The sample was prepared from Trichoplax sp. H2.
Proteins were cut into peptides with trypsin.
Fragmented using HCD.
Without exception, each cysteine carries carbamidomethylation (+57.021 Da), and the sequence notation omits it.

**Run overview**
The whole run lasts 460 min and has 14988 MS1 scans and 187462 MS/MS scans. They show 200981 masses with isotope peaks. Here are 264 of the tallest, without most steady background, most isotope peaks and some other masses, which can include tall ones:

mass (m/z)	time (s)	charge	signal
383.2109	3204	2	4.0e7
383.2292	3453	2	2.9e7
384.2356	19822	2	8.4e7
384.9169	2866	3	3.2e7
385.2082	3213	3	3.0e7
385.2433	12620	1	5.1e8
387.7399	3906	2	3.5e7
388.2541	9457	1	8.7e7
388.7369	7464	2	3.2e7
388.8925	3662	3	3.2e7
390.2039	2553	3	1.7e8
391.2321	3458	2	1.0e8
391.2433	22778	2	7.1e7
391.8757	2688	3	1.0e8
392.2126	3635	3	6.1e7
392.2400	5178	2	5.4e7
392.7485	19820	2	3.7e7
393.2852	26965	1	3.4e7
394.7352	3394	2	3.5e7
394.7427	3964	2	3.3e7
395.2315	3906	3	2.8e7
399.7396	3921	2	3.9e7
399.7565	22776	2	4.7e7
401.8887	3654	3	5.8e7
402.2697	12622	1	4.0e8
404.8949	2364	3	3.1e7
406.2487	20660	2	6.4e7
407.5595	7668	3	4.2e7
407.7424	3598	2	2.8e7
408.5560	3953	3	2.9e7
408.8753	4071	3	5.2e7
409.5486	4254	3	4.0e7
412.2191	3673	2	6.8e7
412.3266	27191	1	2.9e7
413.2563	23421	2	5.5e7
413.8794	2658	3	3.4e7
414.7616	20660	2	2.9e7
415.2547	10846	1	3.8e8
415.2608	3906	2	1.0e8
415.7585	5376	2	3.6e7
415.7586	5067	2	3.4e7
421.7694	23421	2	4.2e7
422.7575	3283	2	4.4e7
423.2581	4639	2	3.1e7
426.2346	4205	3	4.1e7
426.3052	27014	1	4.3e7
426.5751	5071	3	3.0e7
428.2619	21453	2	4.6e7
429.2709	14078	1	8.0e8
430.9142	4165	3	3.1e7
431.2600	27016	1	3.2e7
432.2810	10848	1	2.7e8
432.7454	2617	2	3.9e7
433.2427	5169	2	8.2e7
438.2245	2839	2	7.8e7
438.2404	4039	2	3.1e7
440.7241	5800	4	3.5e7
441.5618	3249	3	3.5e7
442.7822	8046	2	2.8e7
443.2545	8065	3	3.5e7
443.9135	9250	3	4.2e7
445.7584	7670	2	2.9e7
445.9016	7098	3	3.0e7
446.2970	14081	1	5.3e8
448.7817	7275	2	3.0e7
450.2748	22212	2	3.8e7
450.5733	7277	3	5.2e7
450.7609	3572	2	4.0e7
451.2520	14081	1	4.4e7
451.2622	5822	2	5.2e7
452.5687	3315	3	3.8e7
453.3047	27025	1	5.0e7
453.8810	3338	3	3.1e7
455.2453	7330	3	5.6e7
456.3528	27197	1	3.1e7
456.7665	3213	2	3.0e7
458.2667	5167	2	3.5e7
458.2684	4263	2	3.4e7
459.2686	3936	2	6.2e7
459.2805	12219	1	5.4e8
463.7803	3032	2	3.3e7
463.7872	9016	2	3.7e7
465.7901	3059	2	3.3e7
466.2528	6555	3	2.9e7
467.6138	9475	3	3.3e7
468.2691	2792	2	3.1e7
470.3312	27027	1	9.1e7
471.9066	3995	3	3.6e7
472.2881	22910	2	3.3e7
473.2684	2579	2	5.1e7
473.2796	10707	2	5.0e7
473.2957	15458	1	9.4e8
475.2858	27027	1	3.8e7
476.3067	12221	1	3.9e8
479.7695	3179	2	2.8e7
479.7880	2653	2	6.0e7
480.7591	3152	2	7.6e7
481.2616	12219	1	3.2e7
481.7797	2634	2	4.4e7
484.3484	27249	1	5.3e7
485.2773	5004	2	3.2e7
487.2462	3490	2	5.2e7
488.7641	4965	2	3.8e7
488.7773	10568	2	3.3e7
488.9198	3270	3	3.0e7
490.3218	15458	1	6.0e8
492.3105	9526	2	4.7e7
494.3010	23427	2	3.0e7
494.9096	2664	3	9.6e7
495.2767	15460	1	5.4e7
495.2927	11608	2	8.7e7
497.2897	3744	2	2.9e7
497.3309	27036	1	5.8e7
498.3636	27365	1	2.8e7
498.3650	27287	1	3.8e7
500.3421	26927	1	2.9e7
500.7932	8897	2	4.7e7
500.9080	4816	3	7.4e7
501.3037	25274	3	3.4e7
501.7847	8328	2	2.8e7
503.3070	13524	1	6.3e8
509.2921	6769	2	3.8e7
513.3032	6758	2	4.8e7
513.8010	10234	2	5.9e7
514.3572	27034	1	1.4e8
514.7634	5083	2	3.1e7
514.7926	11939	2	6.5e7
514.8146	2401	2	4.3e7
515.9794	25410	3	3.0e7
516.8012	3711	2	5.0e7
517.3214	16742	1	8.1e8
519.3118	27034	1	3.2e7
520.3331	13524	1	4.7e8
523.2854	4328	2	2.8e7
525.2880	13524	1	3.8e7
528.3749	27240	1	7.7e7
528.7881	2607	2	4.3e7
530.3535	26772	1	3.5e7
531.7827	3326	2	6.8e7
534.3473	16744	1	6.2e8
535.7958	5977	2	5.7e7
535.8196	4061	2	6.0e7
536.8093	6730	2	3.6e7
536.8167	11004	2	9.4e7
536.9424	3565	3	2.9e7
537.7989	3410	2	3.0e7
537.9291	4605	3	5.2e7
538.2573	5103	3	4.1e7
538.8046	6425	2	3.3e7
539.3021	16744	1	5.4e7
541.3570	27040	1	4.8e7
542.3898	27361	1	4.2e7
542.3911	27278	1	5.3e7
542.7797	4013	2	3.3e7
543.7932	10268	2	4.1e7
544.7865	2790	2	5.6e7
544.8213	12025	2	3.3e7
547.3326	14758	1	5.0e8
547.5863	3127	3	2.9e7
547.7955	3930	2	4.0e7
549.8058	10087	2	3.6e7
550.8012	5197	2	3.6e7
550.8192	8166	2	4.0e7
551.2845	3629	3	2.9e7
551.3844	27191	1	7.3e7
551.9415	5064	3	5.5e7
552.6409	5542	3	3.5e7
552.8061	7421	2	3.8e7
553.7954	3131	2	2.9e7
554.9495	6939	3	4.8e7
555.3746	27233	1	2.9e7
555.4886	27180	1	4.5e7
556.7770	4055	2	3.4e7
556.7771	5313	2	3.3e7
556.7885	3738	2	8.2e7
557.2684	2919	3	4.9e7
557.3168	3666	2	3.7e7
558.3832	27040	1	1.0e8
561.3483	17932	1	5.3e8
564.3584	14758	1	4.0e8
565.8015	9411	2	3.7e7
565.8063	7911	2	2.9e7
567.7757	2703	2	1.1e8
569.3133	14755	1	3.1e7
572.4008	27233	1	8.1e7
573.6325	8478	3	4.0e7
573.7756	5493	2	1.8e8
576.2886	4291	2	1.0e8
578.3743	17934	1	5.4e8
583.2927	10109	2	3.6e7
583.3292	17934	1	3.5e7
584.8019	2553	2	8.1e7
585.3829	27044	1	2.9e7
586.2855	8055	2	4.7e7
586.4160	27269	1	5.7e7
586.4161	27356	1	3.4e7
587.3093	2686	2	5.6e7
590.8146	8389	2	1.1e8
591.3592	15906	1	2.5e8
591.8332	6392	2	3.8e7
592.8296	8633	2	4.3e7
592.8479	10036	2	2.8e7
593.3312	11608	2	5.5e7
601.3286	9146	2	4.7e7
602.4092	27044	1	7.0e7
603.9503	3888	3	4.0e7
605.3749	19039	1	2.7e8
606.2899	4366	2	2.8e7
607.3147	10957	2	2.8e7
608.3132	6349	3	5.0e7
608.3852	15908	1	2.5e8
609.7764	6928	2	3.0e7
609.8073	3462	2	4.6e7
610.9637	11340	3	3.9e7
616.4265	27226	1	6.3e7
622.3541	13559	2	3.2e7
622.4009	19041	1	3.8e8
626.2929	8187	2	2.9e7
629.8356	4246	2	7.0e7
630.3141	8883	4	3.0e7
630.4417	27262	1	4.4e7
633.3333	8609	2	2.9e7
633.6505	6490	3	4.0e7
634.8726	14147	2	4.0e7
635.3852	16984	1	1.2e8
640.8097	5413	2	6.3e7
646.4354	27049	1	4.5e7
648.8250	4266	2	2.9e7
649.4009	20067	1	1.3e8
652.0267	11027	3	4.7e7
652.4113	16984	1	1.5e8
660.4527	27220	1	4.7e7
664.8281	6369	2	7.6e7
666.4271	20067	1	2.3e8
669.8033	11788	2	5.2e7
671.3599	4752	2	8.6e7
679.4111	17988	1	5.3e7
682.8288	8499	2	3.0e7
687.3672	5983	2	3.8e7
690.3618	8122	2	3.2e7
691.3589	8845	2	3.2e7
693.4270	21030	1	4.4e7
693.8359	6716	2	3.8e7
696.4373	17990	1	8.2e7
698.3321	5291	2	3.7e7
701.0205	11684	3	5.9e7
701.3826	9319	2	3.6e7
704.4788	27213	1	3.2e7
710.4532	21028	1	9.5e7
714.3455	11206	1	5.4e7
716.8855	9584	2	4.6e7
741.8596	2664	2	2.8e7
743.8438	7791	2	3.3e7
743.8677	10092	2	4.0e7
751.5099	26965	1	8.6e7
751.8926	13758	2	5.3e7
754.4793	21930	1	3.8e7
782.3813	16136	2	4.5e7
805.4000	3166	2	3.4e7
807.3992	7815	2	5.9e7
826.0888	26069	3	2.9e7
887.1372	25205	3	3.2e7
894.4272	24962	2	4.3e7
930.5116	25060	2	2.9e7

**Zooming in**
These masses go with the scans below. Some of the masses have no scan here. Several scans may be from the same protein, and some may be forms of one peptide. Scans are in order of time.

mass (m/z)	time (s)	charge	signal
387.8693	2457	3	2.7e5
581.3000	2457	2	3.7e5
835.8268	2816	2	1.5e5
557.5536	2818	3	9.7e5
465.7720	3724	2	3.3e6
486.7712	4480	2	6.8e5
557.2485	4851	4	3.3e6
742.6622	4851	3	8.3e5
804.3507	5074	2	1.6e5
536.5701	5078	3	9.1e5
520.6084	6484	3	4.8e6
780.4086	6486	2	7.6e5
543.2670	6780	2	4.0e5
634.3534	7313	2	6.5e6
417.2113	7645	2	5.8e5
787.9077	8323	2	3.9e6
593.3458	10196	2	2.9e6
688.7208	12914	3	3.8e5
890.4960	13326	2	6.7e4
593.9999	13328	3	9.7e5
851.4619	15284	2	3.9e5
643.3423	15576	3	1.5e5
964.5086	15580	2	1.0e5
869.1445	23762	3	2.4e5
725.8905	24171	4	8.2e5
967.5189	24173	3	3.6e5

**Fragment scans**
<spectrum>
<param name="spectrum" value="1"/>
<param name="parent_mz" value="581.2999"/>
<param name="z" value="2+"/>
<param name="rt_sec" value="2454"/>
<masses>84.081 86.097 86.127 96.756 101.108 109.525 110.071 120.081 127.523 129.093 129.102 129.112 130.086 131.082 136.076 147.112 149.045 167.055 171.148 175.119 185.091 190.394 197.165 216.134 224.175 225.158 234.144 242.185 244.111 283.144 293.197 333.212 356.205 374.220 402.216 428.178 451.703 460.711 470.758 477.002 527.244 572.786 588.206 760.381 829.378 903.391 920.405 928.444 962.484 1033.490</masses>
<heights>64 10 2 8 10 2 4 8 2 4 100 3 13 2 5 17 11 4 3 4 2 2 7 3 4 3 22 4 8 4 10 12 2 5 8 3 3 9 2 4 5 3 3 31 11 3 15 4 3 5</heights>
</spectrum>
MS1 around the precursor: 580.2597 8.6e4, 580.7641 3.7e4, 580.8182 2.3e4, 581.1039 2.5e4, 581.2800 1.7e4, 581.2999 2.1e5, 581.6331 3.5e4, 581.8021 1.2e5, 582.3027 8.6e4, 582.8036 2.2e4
Fragment assignments:
  147.112 y1 +K
  234.144 y2 +S
  333.212 y3 +V
  760.381 y7
  920.405 y8 +C
  460.711 y8(2+)
  1033.490 y9 +I
  242.185 b2 +KI
  402.216 b3 +C
  829.378 b7
  928.444 b8 +V
  129.102 y1-H2O
  130.086 y1-NH3
  216.134 y2-H2O
  903.391 y8-NH3
  451.703 y8-H2O(2+)
  224.175 b2-H2O
  225.158 b2-NH3
  101.108 a1
  374.220 a3
  572.786 parent-NH3(2+)
  185.091 internal PS
  428.178 internal PSQD
  527.244 internal PSQDV
  84.081 Imm-K-NH3
  86.097 Imm-L/I
Assignment: KICPSQDVSK, very strong
From: SANT and BTB domain-containing protein (TRIADDRAFT_59710, B3S681, Trichoplax adhaerens)

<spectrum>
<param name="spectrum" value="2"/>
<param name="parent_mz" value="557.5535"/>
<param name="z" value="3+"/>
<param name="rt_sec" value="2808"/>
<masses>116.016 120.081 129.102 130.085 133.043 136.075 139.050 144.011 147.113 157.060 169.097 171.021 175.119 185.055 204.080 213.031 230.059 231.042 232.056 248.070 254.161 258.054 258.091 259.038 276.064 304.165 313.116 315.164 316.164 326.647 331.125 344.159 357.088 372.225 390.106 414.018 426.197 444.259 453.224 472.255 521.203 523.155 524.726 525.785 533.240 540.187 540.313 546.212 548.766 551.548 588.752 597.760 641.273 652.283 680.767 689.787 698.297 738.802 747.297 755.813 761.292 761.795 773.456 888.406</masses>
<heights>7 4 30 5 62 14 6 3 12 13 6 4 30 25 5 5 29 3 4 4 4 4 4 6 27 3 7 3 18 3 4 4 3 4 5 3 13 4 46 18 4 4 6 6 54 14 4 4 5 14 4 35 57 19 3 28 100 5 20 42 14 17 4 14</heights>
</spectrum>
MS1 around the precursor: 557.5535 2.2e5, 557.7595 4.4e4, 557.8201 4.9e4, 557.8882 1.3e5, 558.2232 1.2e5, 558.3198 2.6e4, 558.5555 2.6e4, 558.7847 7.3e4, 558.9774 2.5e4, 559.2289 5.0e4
Fragment assignments:
  175.119 y1 +R
  652.283 y5
  326.647 y5(2+)
  453.224 y7(2+) +PR
  533.240 y8(2+) +C
  597.760 y9(2+) +E
  641.273 y10(2+) +S
  698.297 y11(2+) +N
  755.813 y12(2+) +D
  276.064 b2 +CD
  390.106 b3 +N
  888.406 y7-NH3
  524.726 y8-NH3(2+)
  588.752 y9-H2O(2+)
  689.787 y11-NH3(2+)
  747.297 y12-NH3(2+)
  258.054 b2-H2O
  133.043 a1
  248.070 a2
  551.548 parent-H2O(3+)
  254.161 internal PR
  258.091 internal CP
  313.116 internal NSE-H2O
  331.125 internal NSE
  136.075 Imm-Y
Assignment: CDNSECPRPGCYR, very strong
From: protein-synthesizing GTPase (TRIADDRAFT_37737, B3RYA1, Trichoplax adhaerens)

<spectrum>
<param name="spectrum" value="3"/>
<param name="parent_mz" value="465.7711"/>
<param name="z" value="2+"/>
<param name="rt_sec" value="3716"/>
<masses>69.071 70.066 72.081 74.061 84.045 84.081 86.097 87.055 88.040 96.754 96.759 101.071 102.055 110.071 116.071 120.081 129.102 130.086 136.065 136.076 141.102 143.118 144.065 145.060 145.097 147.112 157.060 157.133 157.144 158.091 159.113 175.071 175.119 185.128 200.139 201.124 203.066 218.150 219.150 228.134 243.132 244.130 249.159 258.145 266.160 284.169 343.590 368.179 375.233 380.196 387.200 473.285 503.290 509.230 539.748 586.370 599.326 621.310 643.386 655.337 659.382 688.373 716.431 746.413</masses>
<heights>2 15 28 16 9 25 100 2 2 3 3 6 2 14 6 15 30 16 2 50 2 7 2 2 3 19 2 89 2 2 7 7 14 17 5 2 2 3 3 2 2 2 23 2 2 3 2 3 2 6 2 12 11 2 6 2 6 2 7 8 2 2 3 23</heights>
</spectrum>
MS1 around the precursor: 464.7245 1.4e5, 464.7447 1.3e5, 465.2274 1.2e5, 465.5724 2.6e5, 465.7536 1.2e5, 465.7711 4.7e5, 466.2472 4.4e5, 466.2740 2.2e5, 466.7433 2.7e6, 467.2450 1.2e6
Fragment assignments:
  175.119 y1 +R
  375.233 y3 +TV
  503.290 y4 +Q
  659.382 y6 +GV
  746.413 y7 +S
  185.128 b2 +AI
  158.091 y1-NH3
  157.133 a2
  145.060 internal SG
  200.139 internal VQ-CO
  201.124 internal IS
  228.134 internal VQ
  244.130 internal SGV
  258.145 internal ISG
  72.081 Imm-V
  74.061 Imm-T
  84.045 Imm-Q-NH3
  86.097 Imm-L/I
  101.071 Imm-Q
Assignment: AISGVQTVR, weak
From: protein-synthesizing GTPase (TRIADDRAFT_37737, B3RYA1, Trichoplax adhaerens), if the peptide is right

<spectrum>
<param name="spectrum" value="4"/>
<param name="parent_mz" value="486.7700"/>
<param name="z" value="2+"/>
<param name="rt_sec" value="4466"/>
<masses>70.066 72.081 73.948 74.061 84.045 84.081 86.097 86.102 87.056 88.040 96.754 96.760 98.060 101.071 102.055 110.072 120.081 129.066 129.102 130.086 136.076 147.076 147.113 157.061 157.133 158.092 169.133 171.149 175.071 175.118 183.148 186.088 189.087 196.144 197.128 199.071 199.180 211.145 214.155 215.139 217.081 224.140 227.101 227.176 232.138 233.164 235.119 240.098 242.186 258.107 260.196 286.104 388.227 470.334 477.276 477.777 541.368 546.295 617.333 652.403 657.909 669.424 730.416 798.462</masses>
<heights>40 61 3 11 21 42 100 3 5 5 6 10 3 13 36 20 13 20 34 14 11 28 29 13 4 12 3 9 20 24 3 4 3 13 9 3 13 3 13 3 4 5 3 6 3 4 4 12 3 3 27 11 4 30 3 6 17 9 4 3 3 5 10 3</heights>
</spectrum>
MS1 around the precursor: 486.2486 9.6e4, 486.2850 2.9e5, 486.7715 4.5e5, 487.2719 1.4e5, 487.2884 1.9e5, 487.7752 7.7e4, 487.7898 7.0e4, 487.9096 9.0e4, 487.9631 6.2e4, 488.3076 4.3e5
Fragment assignments:
  147.113 y1 +K
  260.196 y2 +L
  470.334 y4 +PL
  541.368 y5 +A
  669.424 y6 +Q
  798.462 y7 +E
  175.071 b2 +SS
  129.102 y1-H2O
  130.086 y1-NH3
  242.186 y2-H2O
  652.403 y6-NH3
  157.061 b2-H2O
  286.104 b3-H2O
  147.076 a2
  70.066 Imm-P
  84.045 Imm-E-H2O
  84.081 Imm-K-NH3
  86.097 Imm-L/I
  101.071 Imm-Q
  102.055 Imm-E
Assignment: SSEQAPLLK, very strong
From: Uncharacterized protein (TRIADDRAFT_20426, B3RNS4, Trichoplax adhaerens)

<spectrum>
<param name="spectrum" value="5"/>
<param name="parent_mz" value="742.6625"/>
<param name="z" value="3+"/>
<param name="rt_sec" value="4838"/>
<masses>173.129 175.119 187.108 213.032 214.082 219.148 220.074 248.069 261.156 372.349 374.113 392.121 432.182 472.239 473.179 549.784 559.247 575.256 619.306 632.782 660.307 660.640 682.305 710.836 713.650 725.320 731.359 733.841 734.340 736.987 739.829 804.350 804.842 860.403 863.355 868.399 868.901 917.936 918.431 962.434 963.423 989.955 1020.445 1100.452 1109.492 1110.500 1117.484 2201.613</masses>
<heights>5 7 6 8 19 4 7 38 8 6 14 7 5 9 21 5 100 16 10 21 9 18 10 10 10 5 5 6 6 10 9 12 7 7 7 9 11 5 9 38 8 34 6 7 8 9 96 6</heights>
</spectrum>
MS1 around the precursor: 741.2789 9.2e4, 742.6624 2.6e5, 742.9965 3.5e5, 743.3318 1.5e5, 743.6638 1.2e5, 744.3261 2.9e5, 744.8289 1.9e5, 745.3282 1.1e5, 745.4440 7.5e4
Fragment assignments:
  261.156 y3 +GGK
  575.256 y6 +PGC
  731.359 y7 +R
  860.403 y8 +E
  1020.445 y9 +C
  1117.484 y10 +P
  559.247 y10(2+)
  632.782 y11(2+) +F
  682.305 y12(2+) +V
  739.829 y13(2+) +D
  804.350 y14(2+) +E
  868.399 y15(2+) +K
  917.936 y16(2+) +V
  989.955 y18(2+) +GS
  660.307 y18(3+)
  713.650 y19(3+) +C
  248.069 b2 +SC
  392.121 b4 +GS
  863.355 b8
  432.182 b8(2+)
  962.434 b9 +V
  1109.492 b10 +F
  187.108 y2-NH3
  1100.452 y10-NH3
  374.113 b4-H2O
  473.179 b5-H2O
  220.074 a2
  736.987 parent-NH3(3+)
  472.239 internal VKED
  660.640 y18(3+) isotope
  868.901 y15(2+) isotope
  918.431 y16(2+) isotope
  1110.500 b10 isotope
Assignment: SCGSVKEDVFPCERPGCGGK, very strong
From: protein-synthesizing GTPase (TRIADDRAFT_37737, B3RYA1, Trichoplax adhaerens)

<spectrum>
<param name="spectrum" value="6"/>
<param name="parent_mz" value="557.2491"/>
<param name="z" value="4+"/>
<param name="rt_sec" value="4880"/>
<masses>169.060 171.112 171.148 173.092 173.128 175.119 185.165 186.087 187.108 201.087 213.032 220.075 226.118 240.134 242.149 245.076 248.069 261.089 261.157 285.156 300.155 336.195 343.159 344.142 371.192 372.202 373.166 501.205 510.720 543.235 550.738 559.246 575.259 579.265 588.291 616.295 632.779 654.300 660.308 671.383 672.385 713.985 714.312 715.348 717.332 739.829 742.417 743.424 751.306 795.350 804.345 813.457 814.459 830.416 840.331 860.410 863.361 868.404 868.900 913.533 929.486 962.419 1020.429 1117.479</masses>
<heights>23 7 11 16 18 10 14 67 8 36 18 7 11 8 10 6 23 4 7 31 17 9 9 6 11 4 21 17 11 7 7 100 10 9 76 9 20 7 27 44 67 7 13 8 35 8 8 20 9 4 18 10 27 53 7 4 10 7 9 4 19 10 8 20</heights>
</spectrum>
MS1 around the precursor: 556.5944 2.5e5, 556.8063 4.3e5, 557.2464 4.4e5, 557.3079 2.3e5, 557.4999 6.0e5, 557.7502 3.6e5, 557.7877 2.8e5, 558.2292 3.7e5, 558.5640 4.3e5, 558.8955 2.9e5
Same neutral mass as scan 5, at another charge. The peaks in common include that scan's y9, y10, y10(2+), y11(2+), y13(2+), y14(2+), y15(2+) and y18(3+).
Fragment assignments:
  261.157 y3 +GGK
  575.259 y6 +PGC
  860.410 y8 +ER
  1020.429 y9 +C
  510.720 y9(2+)
  1117.479 y10 +P
  559.246 y10(2+)
  373.166 y10(3+)
  632.779 y11(2+) +F
  739.829 y13(2+) +DV
  804.345 y14(2+) +E
  868.404 y15(2+) +K
  579.265 y15(3+)
  660.308 y18(3+) +GSV
  248.069 b2 +SC
  863.361 b8
  962.419 b9 +V
  187.108 y2-NH3
  550.738 y10-NH3(2+)
  795.350 y14-H2O(2+)
  220.075 a2
  344.142 internal EDV
  543.235 internal PCER
  868.900 y15(2+) isotope
Assignment: SCGSVKEDVFPCERPGCGGK, very strong
From: protein-synthesizing GTPase (TRIADDRAFT_37737, B3RYA1, Trichoplax adhaerens)
Another precursor seems to contribute: GQVIEPGCVR/2 at m/z 557.79, with y1 175.119, b2 186.087, b3 285.156, y5 588.291, y6 717.332, y7 830.416, y8 929.486

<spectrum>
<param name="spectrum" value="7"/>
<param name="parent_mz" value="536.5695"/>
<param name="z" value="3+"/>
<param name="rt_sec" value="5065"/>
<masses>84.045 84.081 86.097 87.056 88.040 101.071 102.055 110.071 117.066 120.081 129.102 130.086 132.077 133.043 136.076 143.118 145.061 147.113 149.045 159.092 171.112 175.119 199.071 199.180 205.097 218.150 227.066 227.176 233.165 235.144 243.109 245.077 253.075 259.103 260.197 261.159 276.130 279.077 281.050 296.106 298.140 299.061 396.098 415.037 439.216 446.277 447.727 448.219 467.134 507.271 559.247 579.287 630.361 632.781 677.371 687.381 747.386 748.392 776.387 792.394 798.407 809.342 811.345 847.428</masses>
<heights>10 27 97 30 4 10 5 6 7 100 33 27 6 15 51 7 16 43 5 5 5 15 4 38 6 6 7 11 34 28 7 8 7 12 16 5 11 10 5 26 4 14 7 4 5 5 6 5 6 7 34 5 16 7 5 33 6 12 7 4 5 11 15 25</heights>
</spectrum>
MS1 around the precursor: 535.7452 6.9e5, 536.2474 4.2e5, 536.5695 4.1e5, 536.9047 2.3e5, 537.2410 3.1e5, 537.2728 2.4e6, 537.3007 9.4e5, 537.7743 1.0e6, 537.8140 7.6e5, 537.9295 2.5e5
Against scan 5, the neutral mass is about 618.28 Da lighter. Recurring here: that scan's y3, y10(2+) and y11(2+). Shifted by that mass: that scan's b8 to 245.077 (b2 here).
Fragment assignments:
  147.113 y1 +K
  261.159 y3 +GG
  559.247 y10(2+)
  632.781 y11(2+) +F
  245.077 b2 +ED
  129.102 y1-H2O
  130.086 y1-NH3
  227.066 b2-H2O
  102.055 a1
  84.045 Imm-E-H2O
  84.081 Imm-K-NH3
  88.040 Imm-D
  120.081 Imm-F
  133.043 Imm-C(cam)
Assignment: EDVFPCERPGCGGK, strong
From: protein-synthesizing GTPase (TRIADDRAFT_37737, B3RYA1, Trichoplax adhaerens)
Another precursor seems to contribute: SGNQGPSWIK/2 at m/z 537.27, with b2 145.061, b3 259.103, y2 260.197, y3 446.277, y5 630.361, y6 687.381

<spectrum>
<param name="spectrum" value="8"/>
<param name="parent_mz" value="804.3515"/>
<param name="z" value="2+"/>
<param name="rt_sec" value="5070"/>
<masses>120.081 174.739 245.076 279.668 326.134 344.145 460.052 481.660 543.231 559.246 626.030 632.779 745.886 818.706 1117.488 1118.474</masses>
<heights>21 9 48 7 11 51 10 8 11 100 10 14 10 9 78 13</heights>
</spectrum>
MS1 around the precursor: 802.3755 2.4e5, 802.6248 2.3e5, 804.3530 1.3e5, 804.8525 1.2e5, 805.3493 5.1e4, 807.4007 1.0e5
The same neutral mass as scan 7, at another charge and at about the same time. Shared peaks include scan 7's b2, y10(2+) and y11(2+).
Fragment assignments:
  1117.488 y10
  559.246 y10(2+)
  632.779 y11(2+) +F
  245.076 b2 +ED
  344.145 b3 +V
  326.134 b3-H2O
  543.231 internal PCER
  120.081 Imm-F
Assignment: EDVFPCERPGCGGK, weak
From: protein-synthesizing GTPase (TRIADDRAFT_37737, B3RYA1, Trichoplax adhaerens), if the peptide is right

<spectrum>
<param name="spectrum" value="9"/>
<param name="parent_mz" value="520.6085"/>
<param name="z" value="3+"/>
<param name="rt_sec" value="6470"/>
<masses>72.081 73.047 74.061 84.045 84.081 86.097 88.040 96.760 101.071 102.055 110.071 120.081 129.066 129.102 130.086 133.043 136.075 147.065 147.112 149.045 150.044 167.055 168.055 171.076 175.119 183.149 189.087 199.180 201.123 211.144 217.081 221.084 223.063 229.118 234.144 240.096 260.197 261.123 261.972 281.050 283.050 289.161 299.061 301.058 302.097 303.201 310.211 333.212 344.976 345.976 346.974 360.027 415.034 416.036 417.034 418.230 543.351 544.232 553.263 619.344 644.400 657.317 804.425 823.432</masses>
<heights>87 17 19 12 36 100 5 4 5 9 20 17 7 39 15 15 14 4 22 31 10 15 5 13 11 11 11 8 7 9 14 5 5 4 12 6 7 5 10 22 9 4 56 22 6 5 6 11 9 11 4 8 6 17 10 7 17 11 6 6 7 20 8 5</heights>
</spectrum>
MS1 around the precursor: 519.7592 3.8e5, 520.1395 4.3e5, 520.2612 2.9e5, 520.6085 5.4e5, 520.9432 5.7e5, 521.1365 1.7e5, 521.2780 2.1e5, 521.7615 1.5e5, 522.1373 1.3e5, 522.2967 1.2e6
Fragment assignments:
  147.112 y1 +K
  74.061 y1(2+)
  234.144 y2 +S
  333.212 y3 +V
  543.351 y5 +PI
  644.400 y6 +T
  804.425 y7 +C
  544.232 b5
  657.317 b6 +I
  129.102 y1-H2O
  130.086 y1-NH3
  171.076 b3-NH3(2+)
  302.097 internal DGE
  310.211 internal PIV
  72.081 Imm-V
  84.045 Imm-E-H2O
  84.081 Imm-K-NH3
  86.097 Imm-L/I
  88.040 Imm-D
  102.055 Imm-E
  133.043 Imm-C(cam)
Assignment: NKDGEIVCTPIVSK, very strong
From: protein-synthesizing GTPase (TRIADDRAFT_37737, B3RYA1, Trichoplax adhaerens)

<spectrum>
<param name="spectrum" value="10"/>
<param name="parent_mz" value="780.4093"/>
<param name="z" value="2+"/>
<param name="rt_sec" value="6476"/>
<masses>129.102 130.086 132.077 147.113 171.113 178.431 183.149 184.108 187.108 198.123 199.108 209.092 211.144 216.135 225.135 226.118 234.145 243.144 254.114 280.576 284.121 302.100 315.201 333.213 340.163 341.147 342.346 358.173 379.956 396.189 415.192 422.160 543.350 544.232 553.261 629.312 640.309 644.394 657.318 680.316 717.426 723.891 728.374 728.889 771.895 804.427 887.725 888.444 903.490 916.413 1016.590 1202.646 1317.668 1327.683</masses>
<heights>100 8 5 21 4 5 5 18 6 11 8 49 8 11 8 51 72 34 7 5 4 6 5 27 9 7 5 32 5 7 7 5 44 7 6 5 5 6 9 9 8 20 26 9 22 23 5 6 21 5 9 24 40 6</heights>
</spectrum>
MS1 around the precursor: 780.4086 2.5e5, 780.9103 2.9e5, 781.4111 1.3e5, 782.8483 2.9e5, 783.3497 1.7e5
Same neutral mass as scan 9, in a different charge state and at about the same time. Shared peaks include scan 9's b5, b6, y1, y2, y3, y5, y6 and y7.
Fragment assignments:
  147.113 y1 +K
  234.145 y2 +S
  333.213 y3 +V
  543.350 y5 +PI
  644.394 y6 +T
  804.427 y7 +C
  903.490 y8 +V
  1202.646 y11 +GEI
  1317.668 y12 +D
  243.144 b2 +NK
  358.173 b3 +D
  415.192 b4 +G
  544.232 b5 +E
  657.318 b6 +I
  916.413 b8 +VC
  129.102 y1-H2O
  130.086 y1-NH3
  216.135 y2-H2O
  315.201 y3-H2O
  225.135 b2-H2O
  226.118 b2-NH3
  340.163 b3-H2O
  341.147 b3-NH3
  771.895 parent-NH3(2+)
  171.113 internal TP-CO
  183.149 internal PI-CO
  187.108 internal VS
  199.108 internal TP
  211.144 internal PI
  302.100 internal DGE
Assignment: NKDGEIVCTPIVSK, very strong
From: protein-synthesizing GTPase (TRIADDRAFT_37737, B3RYA1, Trichoplax adhaerens)

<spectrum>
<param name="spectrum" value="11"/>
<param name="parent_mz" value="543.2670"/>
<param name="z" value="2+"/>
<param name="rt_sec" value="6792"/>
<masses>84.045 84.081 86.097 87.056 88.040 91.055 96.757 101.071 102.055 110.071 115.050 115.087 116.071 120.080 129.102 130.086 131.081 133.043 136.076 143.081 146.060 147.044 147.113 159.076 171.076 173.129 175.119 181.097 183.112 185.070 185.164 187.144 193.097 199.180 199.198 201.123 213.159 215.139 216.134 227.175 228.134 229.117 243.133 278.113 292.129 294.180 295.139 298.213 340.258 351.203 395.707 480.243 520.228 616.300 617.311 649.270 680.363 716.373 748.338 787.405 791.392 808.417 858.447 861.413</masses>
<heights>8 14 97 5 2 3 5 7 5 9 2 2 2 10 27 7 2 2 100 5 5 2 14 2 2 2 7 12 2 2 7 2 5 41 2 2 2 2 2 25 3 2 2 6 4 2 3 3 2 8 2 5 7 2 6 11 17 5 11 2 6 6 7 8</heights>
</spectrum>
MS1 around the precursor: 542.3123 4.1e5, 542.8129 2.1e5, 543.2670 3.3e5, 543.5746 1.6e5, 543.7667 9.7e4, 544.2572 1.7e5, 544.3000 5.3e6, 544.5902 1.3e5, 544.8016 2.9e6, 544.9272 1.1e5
Fragment assignments:
  147.113 y1 +K
  294.180 y2 +F
  351.203 y3 +G
  480.243 y4 +E
  680.363 y6 +SI
  808.417 y7 +Q
  115.050 b2 +GG
  278.113 b3 +Y
  129.102 y1-H2O
  130.086 y1-NH3
  791.392 y7-NH3
  395.707 y7-H2O(2+)
  87.056 a2
  173.129 internal SI-CO
  183.112 internal SI-H2O
  201.123 internal SI
  215.139 internal IE-CO
  243.133 internal IE
  292.129 internal YQ
  84.045 Imm-E-H2O
  84.081 Imm-K-NH3
  86.097 Imm-L/I
  101.071 Imm-Q
  102.055 Imm-E
  120.080 Imm-F
  136.076 Imm-Y
Assignment: GGYQSIEGFK, very strong
From: Cation/H+ exchanger transmembrane domain-containing protein (TRIADDRAFT_30483, B3S7L0, Trichoplax adhaerens)

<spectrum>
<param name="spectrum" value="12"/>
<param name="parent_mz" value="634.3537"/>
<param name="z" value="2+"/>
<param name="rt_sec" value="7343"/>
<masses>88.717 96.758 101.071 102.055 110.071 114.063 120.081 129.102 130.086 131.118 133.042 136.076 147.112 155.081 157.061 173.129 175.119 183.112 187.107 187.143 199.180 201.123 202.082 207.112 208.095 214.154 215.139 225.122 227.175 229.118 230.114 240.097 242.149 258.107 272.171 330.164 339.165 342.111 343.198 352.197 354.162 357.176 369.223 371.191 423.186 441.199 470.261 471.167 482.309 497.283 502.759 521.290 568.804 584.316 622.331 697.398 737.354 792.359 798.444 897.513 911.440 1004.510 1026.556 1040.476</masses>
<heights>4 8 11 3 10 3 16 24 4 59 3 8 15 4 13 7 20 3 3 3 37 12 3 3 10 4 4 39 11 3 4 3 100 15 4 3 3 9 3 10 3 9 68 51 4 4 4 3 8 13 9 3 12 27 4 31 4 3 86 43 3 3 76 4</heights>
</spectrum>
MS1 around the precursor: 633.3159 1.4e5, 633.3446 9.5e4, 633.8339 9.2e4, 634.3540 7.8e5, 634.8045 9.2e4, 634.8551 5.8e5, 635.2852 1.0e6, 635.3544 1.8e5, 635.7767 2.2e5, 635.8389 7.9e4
Fragment assignments:
  175.119 y1 +R
  272.171 y2 +P
  369.223 y3 +P
  497.283 y4 +Q
  584.316 y5 +S
  697.398 y6 +L
  798.444 y7 +T
  897.513 y8 +V
  1026.556 y9 +E
  242.149 b2 +LQ
  371.191 b3 +E
  470.261 b4 +V
  352.197 y3-NH3
  568.804 y10-H2O(2+)
  225.122 b2-NH3
  354.162 b3-NH3
  214.154 a2
  343.198 a3
  173.129 internal VT-CO
  183.112 internal VT-H2O
  187.143 internal TL-CO
  201.123 internal VT
  215.139 internal TL
  229.118 internal EV
  230.114 internal QE-CO
  240.097 internal QE-H2O
  258.107 internal QE
  330.164 internal EVT
  339.165 internal QEV-H2O
  357.176 internal QEV
  101.071 Imm-Q
  102.055 Imm-E
Assignment: LQEVTLSQPPR, moderate

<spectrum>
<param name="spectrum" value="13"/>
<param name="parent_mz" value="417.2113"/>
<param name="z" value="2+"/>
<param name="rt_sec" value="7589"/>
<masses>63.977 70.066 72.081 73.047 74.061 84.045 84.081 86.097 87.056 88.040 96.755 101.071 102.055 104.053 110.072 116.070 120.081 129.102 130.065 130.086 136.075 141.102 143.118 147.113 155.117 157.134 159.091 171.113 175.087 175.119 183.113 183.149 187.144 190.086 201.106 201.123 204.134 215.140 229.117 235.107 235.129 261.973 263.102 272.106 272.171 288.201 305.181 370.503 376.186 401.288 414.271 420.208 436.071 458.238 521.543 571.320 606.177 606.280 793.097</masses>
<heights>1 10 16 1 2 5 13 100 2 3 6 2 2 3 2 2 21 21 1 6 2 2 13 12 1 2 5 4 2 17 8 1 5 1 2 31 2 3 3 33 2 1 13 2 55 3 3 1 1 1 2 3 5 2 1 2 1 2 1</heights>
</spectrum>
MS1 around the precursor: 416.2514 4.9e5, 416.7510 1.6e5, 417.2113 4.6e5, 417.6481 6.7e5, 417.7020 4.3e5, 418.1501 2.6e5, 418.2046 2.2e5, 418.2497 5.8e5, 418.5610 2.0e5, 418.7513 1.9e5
Fragment assignments:
  175.119 y1 +R
  272.171 y2 +P
  458.238 y4 +AD
  571.320 y5 +L
  263.102 b2 +DF
  376.186 b3 +L
  88.040 a1
  235.107 a2
  70.066 Imm-P
  86.097 Imm-L/I
  120.081 Imm-F
Assignment: DFLADPR, moderate
From: protein-synthesizing GTPase (TRIADDRAFT_37737, B3RYA1, Trichoplax adhaerens), if the peptide is right

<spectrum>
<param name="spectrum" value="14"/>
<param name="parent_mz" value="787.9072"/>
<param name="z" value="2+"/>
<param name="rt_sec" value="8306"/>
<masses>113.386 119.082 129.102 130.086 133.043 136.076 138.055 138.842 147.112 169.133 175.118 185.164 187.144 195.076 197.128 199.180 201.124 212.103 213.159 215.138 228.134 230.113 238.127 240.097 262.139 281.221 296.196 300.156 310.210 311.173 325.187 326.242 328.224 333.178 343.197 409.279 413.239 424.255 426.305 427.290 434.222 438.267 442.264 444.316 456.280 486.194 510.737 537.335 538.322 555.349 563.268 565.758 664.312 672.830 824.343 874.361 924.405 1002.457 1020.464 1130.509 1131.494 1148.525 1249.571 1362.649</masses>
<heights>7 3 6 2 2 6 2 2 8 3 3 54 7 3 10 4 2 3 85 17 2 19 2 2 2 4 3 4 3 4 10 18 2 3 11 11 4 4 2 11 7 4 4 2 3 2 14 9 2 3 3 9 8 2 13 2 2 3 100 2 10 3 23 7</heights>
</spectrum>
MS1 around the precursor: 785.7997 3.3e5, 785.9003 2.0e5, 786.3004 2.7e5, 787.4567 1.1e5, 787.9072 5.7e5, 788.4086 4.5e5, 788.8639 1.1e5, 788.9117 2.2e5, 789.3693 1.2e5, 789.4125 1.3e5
Fragment assignments:
  147.112 y1 +K
  333.178 y3 +GE
  434.222 y4 +T
  563.268 y5 +E
  664.312 y6 +T
  824.343 y7 +C
  1020.464 y9 +PV
  510.737 y9(2+)
  1148.525 y10 +Q
  1249.571 y11 +T
  1362.649 y12 +L
  213.159 b2 +VL
  326.242 b3 +L
  427.290 b4 +T
  555.349 b5 +Q
  129.102 y1-H2O
  130.086 y1-NH3
  1002.457 y9-H2O
  1130.509 y10-H2O
  1131.494 y10-NH3
  565.758 y10-H2O(2+)
  672.830 y12-H2O(2+)
  409.279 b4-H2O
  537.335 b5-H2O
  538.322 b5-NH3
  185.164 a2
  169.133 internal PV-CO
  187.144 internal LT-CO
  197.128 internal PV
  212.103 internal TQ-H2O
  215.138 internal LT
  230.113 internal TQ
  310.210 internal LLT-H2O
  325.187 internal QPV
  328.224 internal LLT
  343.197 internal LTQ
  456.280 internal LLTQ
  133.043 Imm-C(cam)
Assignment: VLLTQPVCTETGEK, very strong
From: protein-synthesizing GTPase (TRIADDRAFT_37737, B3RYA1, Trichoplax adhaerens)

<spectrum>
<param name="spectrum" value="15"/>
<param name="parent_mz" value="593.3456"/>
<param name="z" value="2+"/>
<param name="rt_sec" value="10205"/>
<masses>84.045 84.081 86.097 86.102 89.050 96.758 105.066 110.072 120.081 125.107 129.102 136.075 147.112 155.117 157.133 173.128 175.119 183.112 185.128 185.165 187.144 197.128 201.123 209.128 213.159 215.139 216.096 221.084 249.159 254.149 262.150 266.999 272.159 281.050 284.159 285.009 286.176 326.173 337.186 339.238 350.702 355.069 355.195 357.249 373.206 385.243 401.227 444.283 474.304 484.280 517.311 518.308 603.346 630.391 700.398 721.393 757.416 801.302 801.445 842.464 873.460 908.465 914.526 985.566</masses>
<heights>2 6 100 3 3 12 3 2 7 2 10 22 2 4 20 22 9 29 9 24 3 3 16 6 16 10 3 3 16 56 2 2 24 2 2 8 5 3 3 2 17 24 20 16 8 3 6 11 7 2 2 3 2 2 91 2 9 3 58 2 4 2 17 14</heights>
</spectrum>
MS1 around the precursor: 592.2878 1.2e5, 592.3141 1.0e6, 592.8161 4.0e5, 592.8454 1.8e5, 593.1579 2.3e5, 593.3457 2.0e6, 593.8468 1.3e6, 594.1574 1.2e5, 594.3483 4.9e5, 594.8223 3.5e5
Fragment assignments:
  175.119 y1 +R
  262.150 y2 +S
  474.304 y4 +VI
  603.346 y5 +E
  700.398 y6 +P
  350.702 y6(2+)
  801.445 y7 +T
  401.227 y7(2+)
  914.526 y8 +I
  985.566 y9 +A
  201.123 b2 +LS
  272.159 b3 +A
  385.243 b4 +I
  484.280 y9-H2O(2+)
  183.112 b2-H2O
  254.149 b3-H2O
  173.128 a2
  357.249 a4
  157.133 internal AI-CO
  185.128 internal AI
  185.165 internal VI-CO
  187.144 internal IT-CO
  197.128 internal IT-H2O
  213.159 internal VI
  215.139 internal IT
  286.176 internal AIT
  326.173 internal PEV
  373.206 internal SAIT
  84.045 Imm-E-H2O
  86.097 Imm-L/I
Assignment: LSAITPEVISR, very strong
From: protein-synthesizing GTPase (TRIADDRAFT_37737, B3RYA1, Trichoplax adhaerens)

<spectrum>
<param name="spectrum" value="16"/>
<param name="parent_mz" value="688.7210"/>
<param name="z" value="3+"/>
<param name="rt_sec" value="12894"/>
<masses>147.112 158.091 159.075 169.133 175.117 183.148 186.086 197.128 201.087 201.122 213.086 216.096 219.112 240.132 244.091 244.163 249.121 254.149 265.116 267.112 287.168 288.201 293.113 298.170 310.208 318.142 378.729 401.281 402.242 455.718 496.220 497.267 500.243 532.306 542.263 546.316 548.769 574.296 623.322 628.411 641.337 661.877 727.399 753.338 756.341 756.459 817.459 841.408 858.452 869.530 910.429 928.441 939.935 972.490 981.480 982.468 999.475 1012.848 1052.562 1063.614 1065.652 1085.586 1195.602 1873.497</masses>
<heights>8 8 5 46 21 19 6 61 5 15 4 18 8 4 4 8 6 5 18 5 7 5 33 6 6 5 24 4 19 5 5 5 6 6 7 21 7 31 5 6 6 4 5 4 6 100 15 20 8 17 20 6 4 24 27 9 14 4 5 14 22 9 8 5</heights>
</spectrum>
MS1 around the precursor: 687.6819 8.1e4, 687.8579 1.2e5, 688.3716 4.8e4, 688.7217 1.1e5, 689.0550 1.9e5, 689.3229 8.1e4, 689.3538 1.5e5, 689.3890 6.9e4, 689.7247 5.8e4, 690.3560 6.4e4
Fragment assignments:
  147.112 y1 +K
  546.316 y5
  756.459 y7 +PI
  378.729 y7(2+)
  869.530 y8 +I
  1065.652 y10 +PV
  542.263 b5
  641.337 b6 +V
  841.408 b8 +AE
  928.441 b9 +S
  999.475 b10 +A
  500.243 b10(2+)
  548.769 b11(2+) +P
  1195.602 b12 +V
  623.322 b6-H2O
  910.429 b9-H2O
  455.718 b9-H2O(2+)
  981.480 b10-H2O
  298.170 internal PIS
  310.208 internal PVI
  497.267 internal PISAQ
Assignment: FVHGTVAESAPVIPISAQLK, very strong
From: protein-synthesizing GTPase (TRIADDRAFT_37737, B3RYA1, Trichoplax adhaerens)

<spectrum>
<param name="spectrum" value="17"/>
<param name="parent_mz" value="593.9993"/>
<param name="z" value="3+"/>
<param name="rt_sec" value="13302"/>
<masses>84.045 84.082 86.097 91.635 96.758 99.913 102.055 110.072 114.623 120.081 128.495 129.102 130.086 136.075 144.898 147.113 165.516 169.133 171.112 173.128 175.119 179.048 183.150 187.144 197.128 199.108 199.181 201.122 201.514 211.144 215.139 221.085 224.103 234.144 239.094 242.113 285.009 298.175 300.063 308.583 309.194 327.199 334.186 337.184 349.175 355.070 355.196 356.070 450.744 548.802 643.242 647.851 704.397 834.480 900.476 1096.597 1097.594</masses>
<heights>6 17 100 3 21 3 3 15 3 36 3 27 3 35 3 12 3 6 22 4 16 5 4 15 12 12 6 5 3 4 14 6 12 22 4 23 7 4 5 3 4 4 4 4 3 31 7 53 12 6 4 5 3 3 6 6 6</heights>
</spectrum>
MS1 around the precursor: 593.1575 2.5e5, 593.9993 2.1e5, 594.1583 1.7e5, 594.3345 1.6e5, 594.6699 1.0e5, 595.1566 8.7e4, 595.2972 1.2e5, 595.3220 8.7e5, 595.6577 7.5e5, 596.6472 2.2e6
Fragment assignments:
  147.113 y1 +K
  234.144 y2 +S
  349.175 y3 +D
  900.476 y8
  450.744 y8(2+)
  1096.597 y10 +PV
  548.802 y10(2+)
  647.851 y12(2+) +PT
  704.397 y13(2+) +I
  129.102 y1-H2O
  130.086 y1-NH3
  242.113 b3-H2O
  355.196 b4-H2O
  298.175 internal TPV
  334.186 internal PVH
  84.082 Imm-K-NH3
  86.097 Imm-L/I
  110.072 Imm-H
  1097.594 y10 isotope
Assignment: GTTIIPTPVHLLTSDSK, strong
From: protein-synthesizing GTPase (TRIADDRAFT_37737, B3RYA1, Trichoplax adhaerens)

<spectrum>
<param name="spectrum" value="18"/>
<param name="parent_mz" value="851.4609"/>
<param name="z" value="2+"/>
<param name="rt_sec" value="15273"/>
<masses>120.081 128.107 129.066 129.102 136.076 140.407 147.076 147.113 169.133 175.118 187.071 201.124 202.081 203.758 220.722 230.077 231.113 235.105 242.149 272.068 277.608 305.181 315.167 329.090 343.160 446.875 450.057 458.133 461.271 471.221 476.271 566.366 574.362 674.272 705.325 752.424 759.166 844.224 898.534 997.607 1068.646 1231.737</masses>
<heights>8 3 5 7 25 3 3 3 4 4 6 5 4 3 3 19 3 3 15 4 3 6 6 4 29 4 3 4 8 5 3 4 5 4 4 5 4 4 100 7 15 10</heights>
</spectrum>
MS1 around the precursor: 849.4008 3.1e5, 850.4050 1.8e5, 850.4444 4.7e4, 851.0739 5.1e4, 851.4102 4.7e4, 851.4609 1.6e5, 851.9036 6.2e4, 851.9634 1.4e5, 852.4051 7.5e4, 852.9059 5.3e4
Fragment assignments:
  147.113 y1 +K
  305.181 y3 +GT
  461.271 y5 +GV
  574.362 y6 +I
  898.534 y10
  997.607 y11 +V
  1068.646 y12 +A
  230.077 b2 +ND
  343.160 b3 +L
  471.221 b4 +Q
  705.325 b6 +YA
  129.102 y1-H2O
  202.081 a2
  315.167 a3
  235.105 internal YA
  242.149 internal LQ
  136.076 Imm-Y
Assignment: NDLQYAVPGGLIGVGTK, very strong
From: protein-synthesizing GTPase (TRIADDRAFT_37737, B3RYA1, Trichoplax adhaerens)

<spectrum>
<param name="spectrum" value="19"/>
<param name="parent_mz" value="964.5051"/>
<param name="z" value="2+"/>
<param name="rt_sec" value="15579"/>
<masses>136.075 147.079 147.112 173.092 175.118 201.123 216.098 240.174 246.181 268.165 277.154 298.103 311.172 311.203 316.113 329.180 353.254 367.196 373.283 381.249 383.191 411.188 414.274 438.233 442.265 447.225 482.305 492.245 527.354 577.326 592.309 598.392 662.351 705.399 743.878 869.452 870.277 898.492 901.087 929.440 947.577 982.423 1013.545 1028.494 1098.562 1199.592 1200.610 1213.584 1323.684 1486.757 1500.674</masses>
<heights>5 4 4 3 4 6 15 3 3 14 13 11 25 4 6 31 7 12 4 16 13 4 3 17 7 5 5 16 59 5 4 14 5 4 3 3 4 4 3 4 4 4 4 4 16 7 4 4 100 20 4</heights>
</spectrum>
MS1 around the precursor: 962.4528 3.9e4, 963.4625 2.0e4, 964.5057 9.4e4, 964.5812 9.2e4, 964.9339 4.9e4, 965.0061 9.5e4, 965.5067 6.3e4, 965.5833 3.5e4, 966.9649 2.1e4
Fragment assignments:
  175.118 y1 +R
  482.305 y4 +PLP
  898.492 y8
  1323.684 y12
  662.351 y12(2+)
  1486.757 y13 +Y
  743.878 y13(2+)
  201.123 b2 +IS
  329.180 b3 +Q
  442.265 b4 +L
  311.172 b3-H2O
  216.098 internal SQ
  277.154 internal LY
  492.245 internal SQLY
  136.075 Imm-Y
Assignment: ISQLYPNVDESLSPLPR, very strong
From: B30.2/SPRY domain-containing protein (TRIADDRAFT_24556, B3RV98, Trichoplax adhaerens)

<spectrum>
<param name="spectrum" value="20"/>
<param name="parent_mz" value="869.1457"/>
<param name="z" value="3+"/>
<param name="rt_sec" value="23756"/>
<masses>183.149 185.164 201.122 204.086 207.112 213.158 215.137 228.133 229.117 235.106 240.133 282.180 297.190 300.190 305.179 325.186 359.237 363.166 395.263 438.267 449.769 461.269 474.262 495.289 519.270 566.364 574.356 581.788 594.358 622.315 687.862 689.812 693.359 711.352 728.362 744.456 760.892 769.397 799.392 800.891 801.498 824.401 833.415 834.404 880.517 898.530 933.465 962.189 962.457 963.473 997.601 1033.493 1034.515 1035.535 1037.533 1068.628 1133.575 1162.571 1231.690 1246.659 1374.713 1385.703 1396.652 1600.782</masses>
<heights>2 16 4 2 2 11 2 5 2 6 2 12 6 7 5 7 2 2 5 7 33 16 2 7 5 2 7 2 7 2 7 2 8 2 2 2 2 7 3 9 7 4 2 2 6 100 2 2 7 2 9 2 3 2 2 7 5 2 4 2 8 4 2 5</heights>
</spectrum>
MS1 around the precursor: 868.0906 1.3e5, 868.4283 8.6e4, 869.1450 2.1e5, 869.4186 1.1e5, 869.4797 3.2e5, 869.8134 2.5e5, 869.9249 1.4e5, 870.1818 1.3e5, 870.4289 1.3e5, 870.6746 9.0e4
Against scan 18, this peptide measures about 903.51 Da heavier. The peaks in common include scan 18's y3, y5, y6, y10, y11 and y12. Shifted by that mass: that scan's b2 to 1133.575 (b10 here), b3 to 1246.659 (b11 here), b4 to 1374.713 (b12 here).
Fragment assignments:
  305.179 y3 +GTK
  461.269 y5 +GV
  574.356 y6 +I
  744.456 y8 +GL
  898.530 y10 +PG
  449.769 y10(2+)
  997.601 y11 +V
  1068.628 y12 +A
  1231.690 y13 +Y
  213.158 b2 +IV
  300.190 b3 +S
  1133.575 b10
  1246.659 b11 +L
  1374.713 b12 +Q
  687.862 b12(2+)
  769.397 b13(2+) +Y
  880.517 y10-H2O
  282.180 b3-H2O
  395.263 b4-H2O
  185.164 a2
  201.122 internal SL
  207.112 internal YA-CO
  228.133 internal GGL
  229.117 internal DL
  235.106 internal YA
  325.186 internal AVPG
  363.166 internal QYA
  438.267 internal PGGLI
  495.289 internal PGGLIG
Assignment: IVSLYAEKNDLQYAVPGGLIGVGTK, very strong
From: protein-synthesizing GTPase (TRIADDRAFT_37737, B3RYA1, Trichoplax adhaerens)

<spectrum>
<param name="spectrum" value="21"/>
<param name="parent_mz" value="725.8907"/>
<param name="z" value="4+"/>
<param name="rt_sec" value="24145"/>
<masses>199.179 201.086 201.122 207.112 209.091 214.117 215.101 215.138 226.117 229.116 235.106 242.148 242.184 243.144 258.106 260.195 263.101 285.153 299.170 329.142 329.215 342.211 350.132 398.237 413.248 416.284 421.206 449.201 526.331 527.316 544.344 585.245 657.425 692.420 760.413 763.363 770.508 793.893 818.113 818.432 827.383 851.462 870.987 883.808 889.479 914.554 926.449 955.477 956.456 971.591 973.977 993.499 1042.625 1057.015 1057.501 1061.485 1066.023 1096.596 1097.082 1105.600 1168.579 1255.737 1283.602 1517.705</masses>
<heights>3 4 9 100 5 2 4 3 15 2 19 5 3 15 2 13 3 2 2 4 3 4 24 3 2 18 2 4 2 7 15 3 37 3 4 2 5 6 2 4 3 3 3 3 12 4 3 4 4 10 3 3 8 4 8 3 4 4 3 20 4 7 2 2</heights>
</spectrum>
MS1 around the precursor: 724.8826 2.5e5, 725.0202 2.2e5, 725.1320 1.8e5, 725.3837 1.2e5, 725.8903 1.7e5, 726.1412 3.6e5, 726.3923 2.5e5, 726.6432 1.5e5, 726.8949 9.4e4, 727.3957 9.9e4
Fragment assignments:
  260.195 y2 +LK
  416.284 y4 +GV
  544.344 y5 +Q
  657.425 y6 +L
  329.215 y6(2+)
  770.508 y7 +I
  914.554 y9 +GS
  971.591 y10 +G
  1042.625 y11 +A
  1255.737 y14 +GGV
  692.420 y15(2+) +K
  870.987 y18(2+) +DEL
  1105.600 y23(2+)
  818.113 y25(3+) +NK
  889.479 y27(3+) +DV
  235.106 b2 +SF
  350.132 b3 +D
  449.201 b4 +V
  1061.485 b10
  1517.705 b14
  1066.023 b22(2+)
  242.184 y2-H2O
  527.316 y5-NH3
  1096.596 y23-H2O(2+)
  1097.082 y23-NH3(2+)
  1057.015 b22-H2O(2+)
  1057.501 b22-NH3(2+)
  207.112 a2
  421.206 a4
  201.122 internal SI
  214.117 internal VN
  215.101 internal DV
  229.116 internal EV
  242.148 internal LQ
  243.144 internal NK
  263.101 internal FD
  285.153 internal QGV
  299.170 internal LQG
  329.142 internal DVN
  342.211 internal VNK
  398.237 internal LQGV
  585.245 internal PGSEVD
Assignment: SFDVNKPGSEVDELKGGVAGGSILQGVLK, very strong
From: protein-synthesizing GTPase (TRIADDRAFT_37737, B3RYA1, Trichoplax adhaerens)

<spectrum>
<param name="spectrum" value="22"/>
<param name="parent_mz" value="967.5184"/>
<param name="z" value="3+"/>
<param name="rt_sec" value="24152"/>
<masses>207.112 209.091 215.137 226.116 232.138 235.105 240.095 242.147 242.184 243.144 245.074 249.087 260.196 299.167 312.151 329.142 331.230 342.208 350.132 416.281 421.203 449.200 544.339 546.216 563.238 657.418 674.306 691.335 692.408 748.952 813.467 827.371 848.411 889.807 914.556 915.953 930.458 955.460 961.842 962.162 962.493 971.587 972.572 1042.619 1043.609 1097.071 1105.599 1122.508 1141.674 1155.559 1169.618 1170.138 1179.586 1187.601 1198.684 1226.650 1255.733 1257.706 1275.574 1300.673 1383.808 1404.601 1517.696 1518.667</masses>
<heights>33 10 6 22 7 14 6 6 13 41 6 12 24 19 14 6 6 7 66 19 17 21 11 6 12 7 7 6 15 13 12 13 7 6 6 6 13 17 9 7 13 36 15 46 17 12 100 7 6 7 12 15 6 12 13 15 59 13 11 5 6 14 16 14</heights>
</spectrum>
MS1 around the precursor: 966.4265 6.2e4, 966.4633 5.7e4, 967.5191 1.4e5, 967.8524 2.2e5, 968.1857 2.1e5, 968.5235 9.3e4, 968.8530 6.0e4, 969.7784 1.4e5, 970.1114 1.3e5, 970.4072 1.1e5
Same neutral mass as scan 21, at another charge and at about the same time. Shared peaks include scan 21's y5, y6, y9, y10, y11, y14, y15(2+) and y23(2+).
Fragment assignments:
  260.196 y2 +LK
  416.281 y4 +GV
  544.339 y5 +Q
  657.418 y6 +L
  914.556 y9 +GSI
  971.587 y10 +G
  1042.619 y11 +A
  1141.674 y12 +V
  1198.684 y13 +G
  1255.733 y14 +G
  1383.808 y15 +K
  692.408 y15(2+)
  748.952 y16(2+) +L
  813.467 y17(2+) +E
  1105.599 y23(2+)
  1169.618 y24(2+) +K
  1226.650 y25(2+) +N
  235.105 b2 +SF
  350.132 b3 +D
  449.200 b4 +V
  563.238 b5 +N
  691.335 b6 +K
  1275.574 b12
  1404.601 b13 +E
  1517.696 b14 +L
  242.184 y2-H2O
  1097.071 y23-NH3(2+)
  546.216 b5-NH3
  674.306 b6-NH3
  207.112 a2
  421.203 a4
  961.842 parent-NH3(3+)
  242.147 internal LQ
  243.144 internal NK
  245.074 internal DE
  299.167 internal LQG
  329.142 internal DVN
  342.208 internal VNK
Assignment: SFDVNKPGSEVDELKGGVAGGSILQGVLK, very strong
From: protein-synthesizing GTPase (TRIADDRAFT_37737, B3RYA1, Trichoplax adhaerens)

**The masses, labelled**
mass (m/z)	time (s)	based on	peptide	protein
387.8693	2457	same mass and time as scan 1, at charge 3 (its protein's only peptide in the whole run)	KICPSQDVSK	SANT and BTB domain-containing protein (B3S681) (rests on one peptide)
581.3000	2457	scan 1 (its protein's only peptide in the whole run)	KICPSQDVSK	SANT and BTB domain-containing protein (B3S681) (rests on one peptide)
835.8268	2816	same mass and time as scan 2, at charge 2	CDNSECPRPGCYR	protein-synthesizing GTPase (B3RYA1)
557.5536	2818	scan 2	CDNSECPRPGCYR	protein-synthesizing GTPase (B3RYA1)
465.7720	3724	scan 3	AISGVQTVR (uncertain)	protein-synthesizing GTPase (B3RYA1), if the peptide is right
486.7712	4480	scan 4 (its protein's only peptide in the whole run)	SSEQAPLLK	Uncharacterized protein (B3RNS4) (rests on one peptide)
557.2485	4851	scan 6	SCGSVKEDVFPCERPGCGGK	protein-synthesizing GTPase (B3RYA1)
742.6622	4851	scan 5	SCGSVKEDVFPCERPGCGGK	protein-synthesizing GTPase (B3RYA1)
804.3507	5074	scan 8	EDVFPCERPGCGGK (uncertain)	protein-synthesizing GTPase (B3RYA1), if the peptide is right
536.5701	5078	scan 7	EDVFPCERPGCGGK	protein-synthesizing GTPase (B3RYA1)
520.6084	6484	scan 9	NKDGEIVCTPIVSK	protein-synthesizing GTPase (B3RYA1)
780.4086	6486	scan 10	NKDGEIVCTPIVSK	protein-synthesizing GTPase (B3RYA1)
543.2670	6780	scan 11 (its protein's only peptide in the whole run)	GGYQSIEGFK	Cation/H+ exchanger transmembrane domain-containing protein (B3S7L0) (rests on one peptide)
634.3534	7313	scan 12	LQEVTLSQPPR (uncertain)	-
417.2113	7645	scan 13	DFLADPR (uncertain)	protein-synthesizing GTPase (B3RYA1), if the peptide is right
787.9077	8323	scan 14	VLLTQPVCTETGEK	protein-synthesizing GTPase (B3RYA1)
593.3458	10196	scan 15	LSAITPEVISR	protein-synthesizing GTPase (B3RYA1)
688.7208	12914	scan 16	FVHGTVAESAPVIPISAQLK	protein-synthesizing GTPase (B3RYA1)
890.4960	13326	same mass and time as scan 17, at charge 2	GTTIIPTPVHLLTSDSK	protein-synthesizing GTPase (B3RYA1)
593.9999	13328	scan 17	GTTIIPTPVHLLTSDSK	protein-synthesizing GTPase (B3RYA1)
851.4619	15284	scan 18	NDLQYAVPGGLIGVGTK	protein-synthesizing GTPase (B3RYA1)
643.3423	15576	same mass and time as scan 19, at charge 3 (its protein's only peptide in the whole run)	ISQLYPNVDESLSPLPR	B30.2/SPRY domain-containing protein (B3RV98) (rests on one peptide)
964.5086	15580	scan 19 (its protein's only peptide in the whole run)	ISQLYPNVDESLSPLPR	B30.2/SPRY domain-containing protein (B3RV98) (rests on one peptide)
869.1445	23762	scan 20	IVSLYAEKNDLQYAVPGGLIGVGTK	protein-synthesizing GTPase (B3RYA1)
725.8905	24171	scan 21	SFDVNKPGSEVDELKGGVAGGSILQGVLK	protein-synthesizing GTPase (B3RYA1)
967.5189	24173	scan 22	SFDVNKPGSEVDELKGGVAGGSILQGVLK	protein-synthesizing GTPase (B3RYA1)

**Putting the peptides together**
- Scans 2, 5, 6, 7, 9, 10, 14, 15, 16, 17, 18, 20, 21 and 22: 11 peptides of protein-synthesizing GTPase (TRIADDRAFT_37737, B3RYA1, Trichoplax adhaerens). These scans cover residues 37-47, 100-132, 219-238, 270-298, 313-351, 436-449 and 471-487 of its 487 residues. Scans 3, 8 and 13 may belong here too.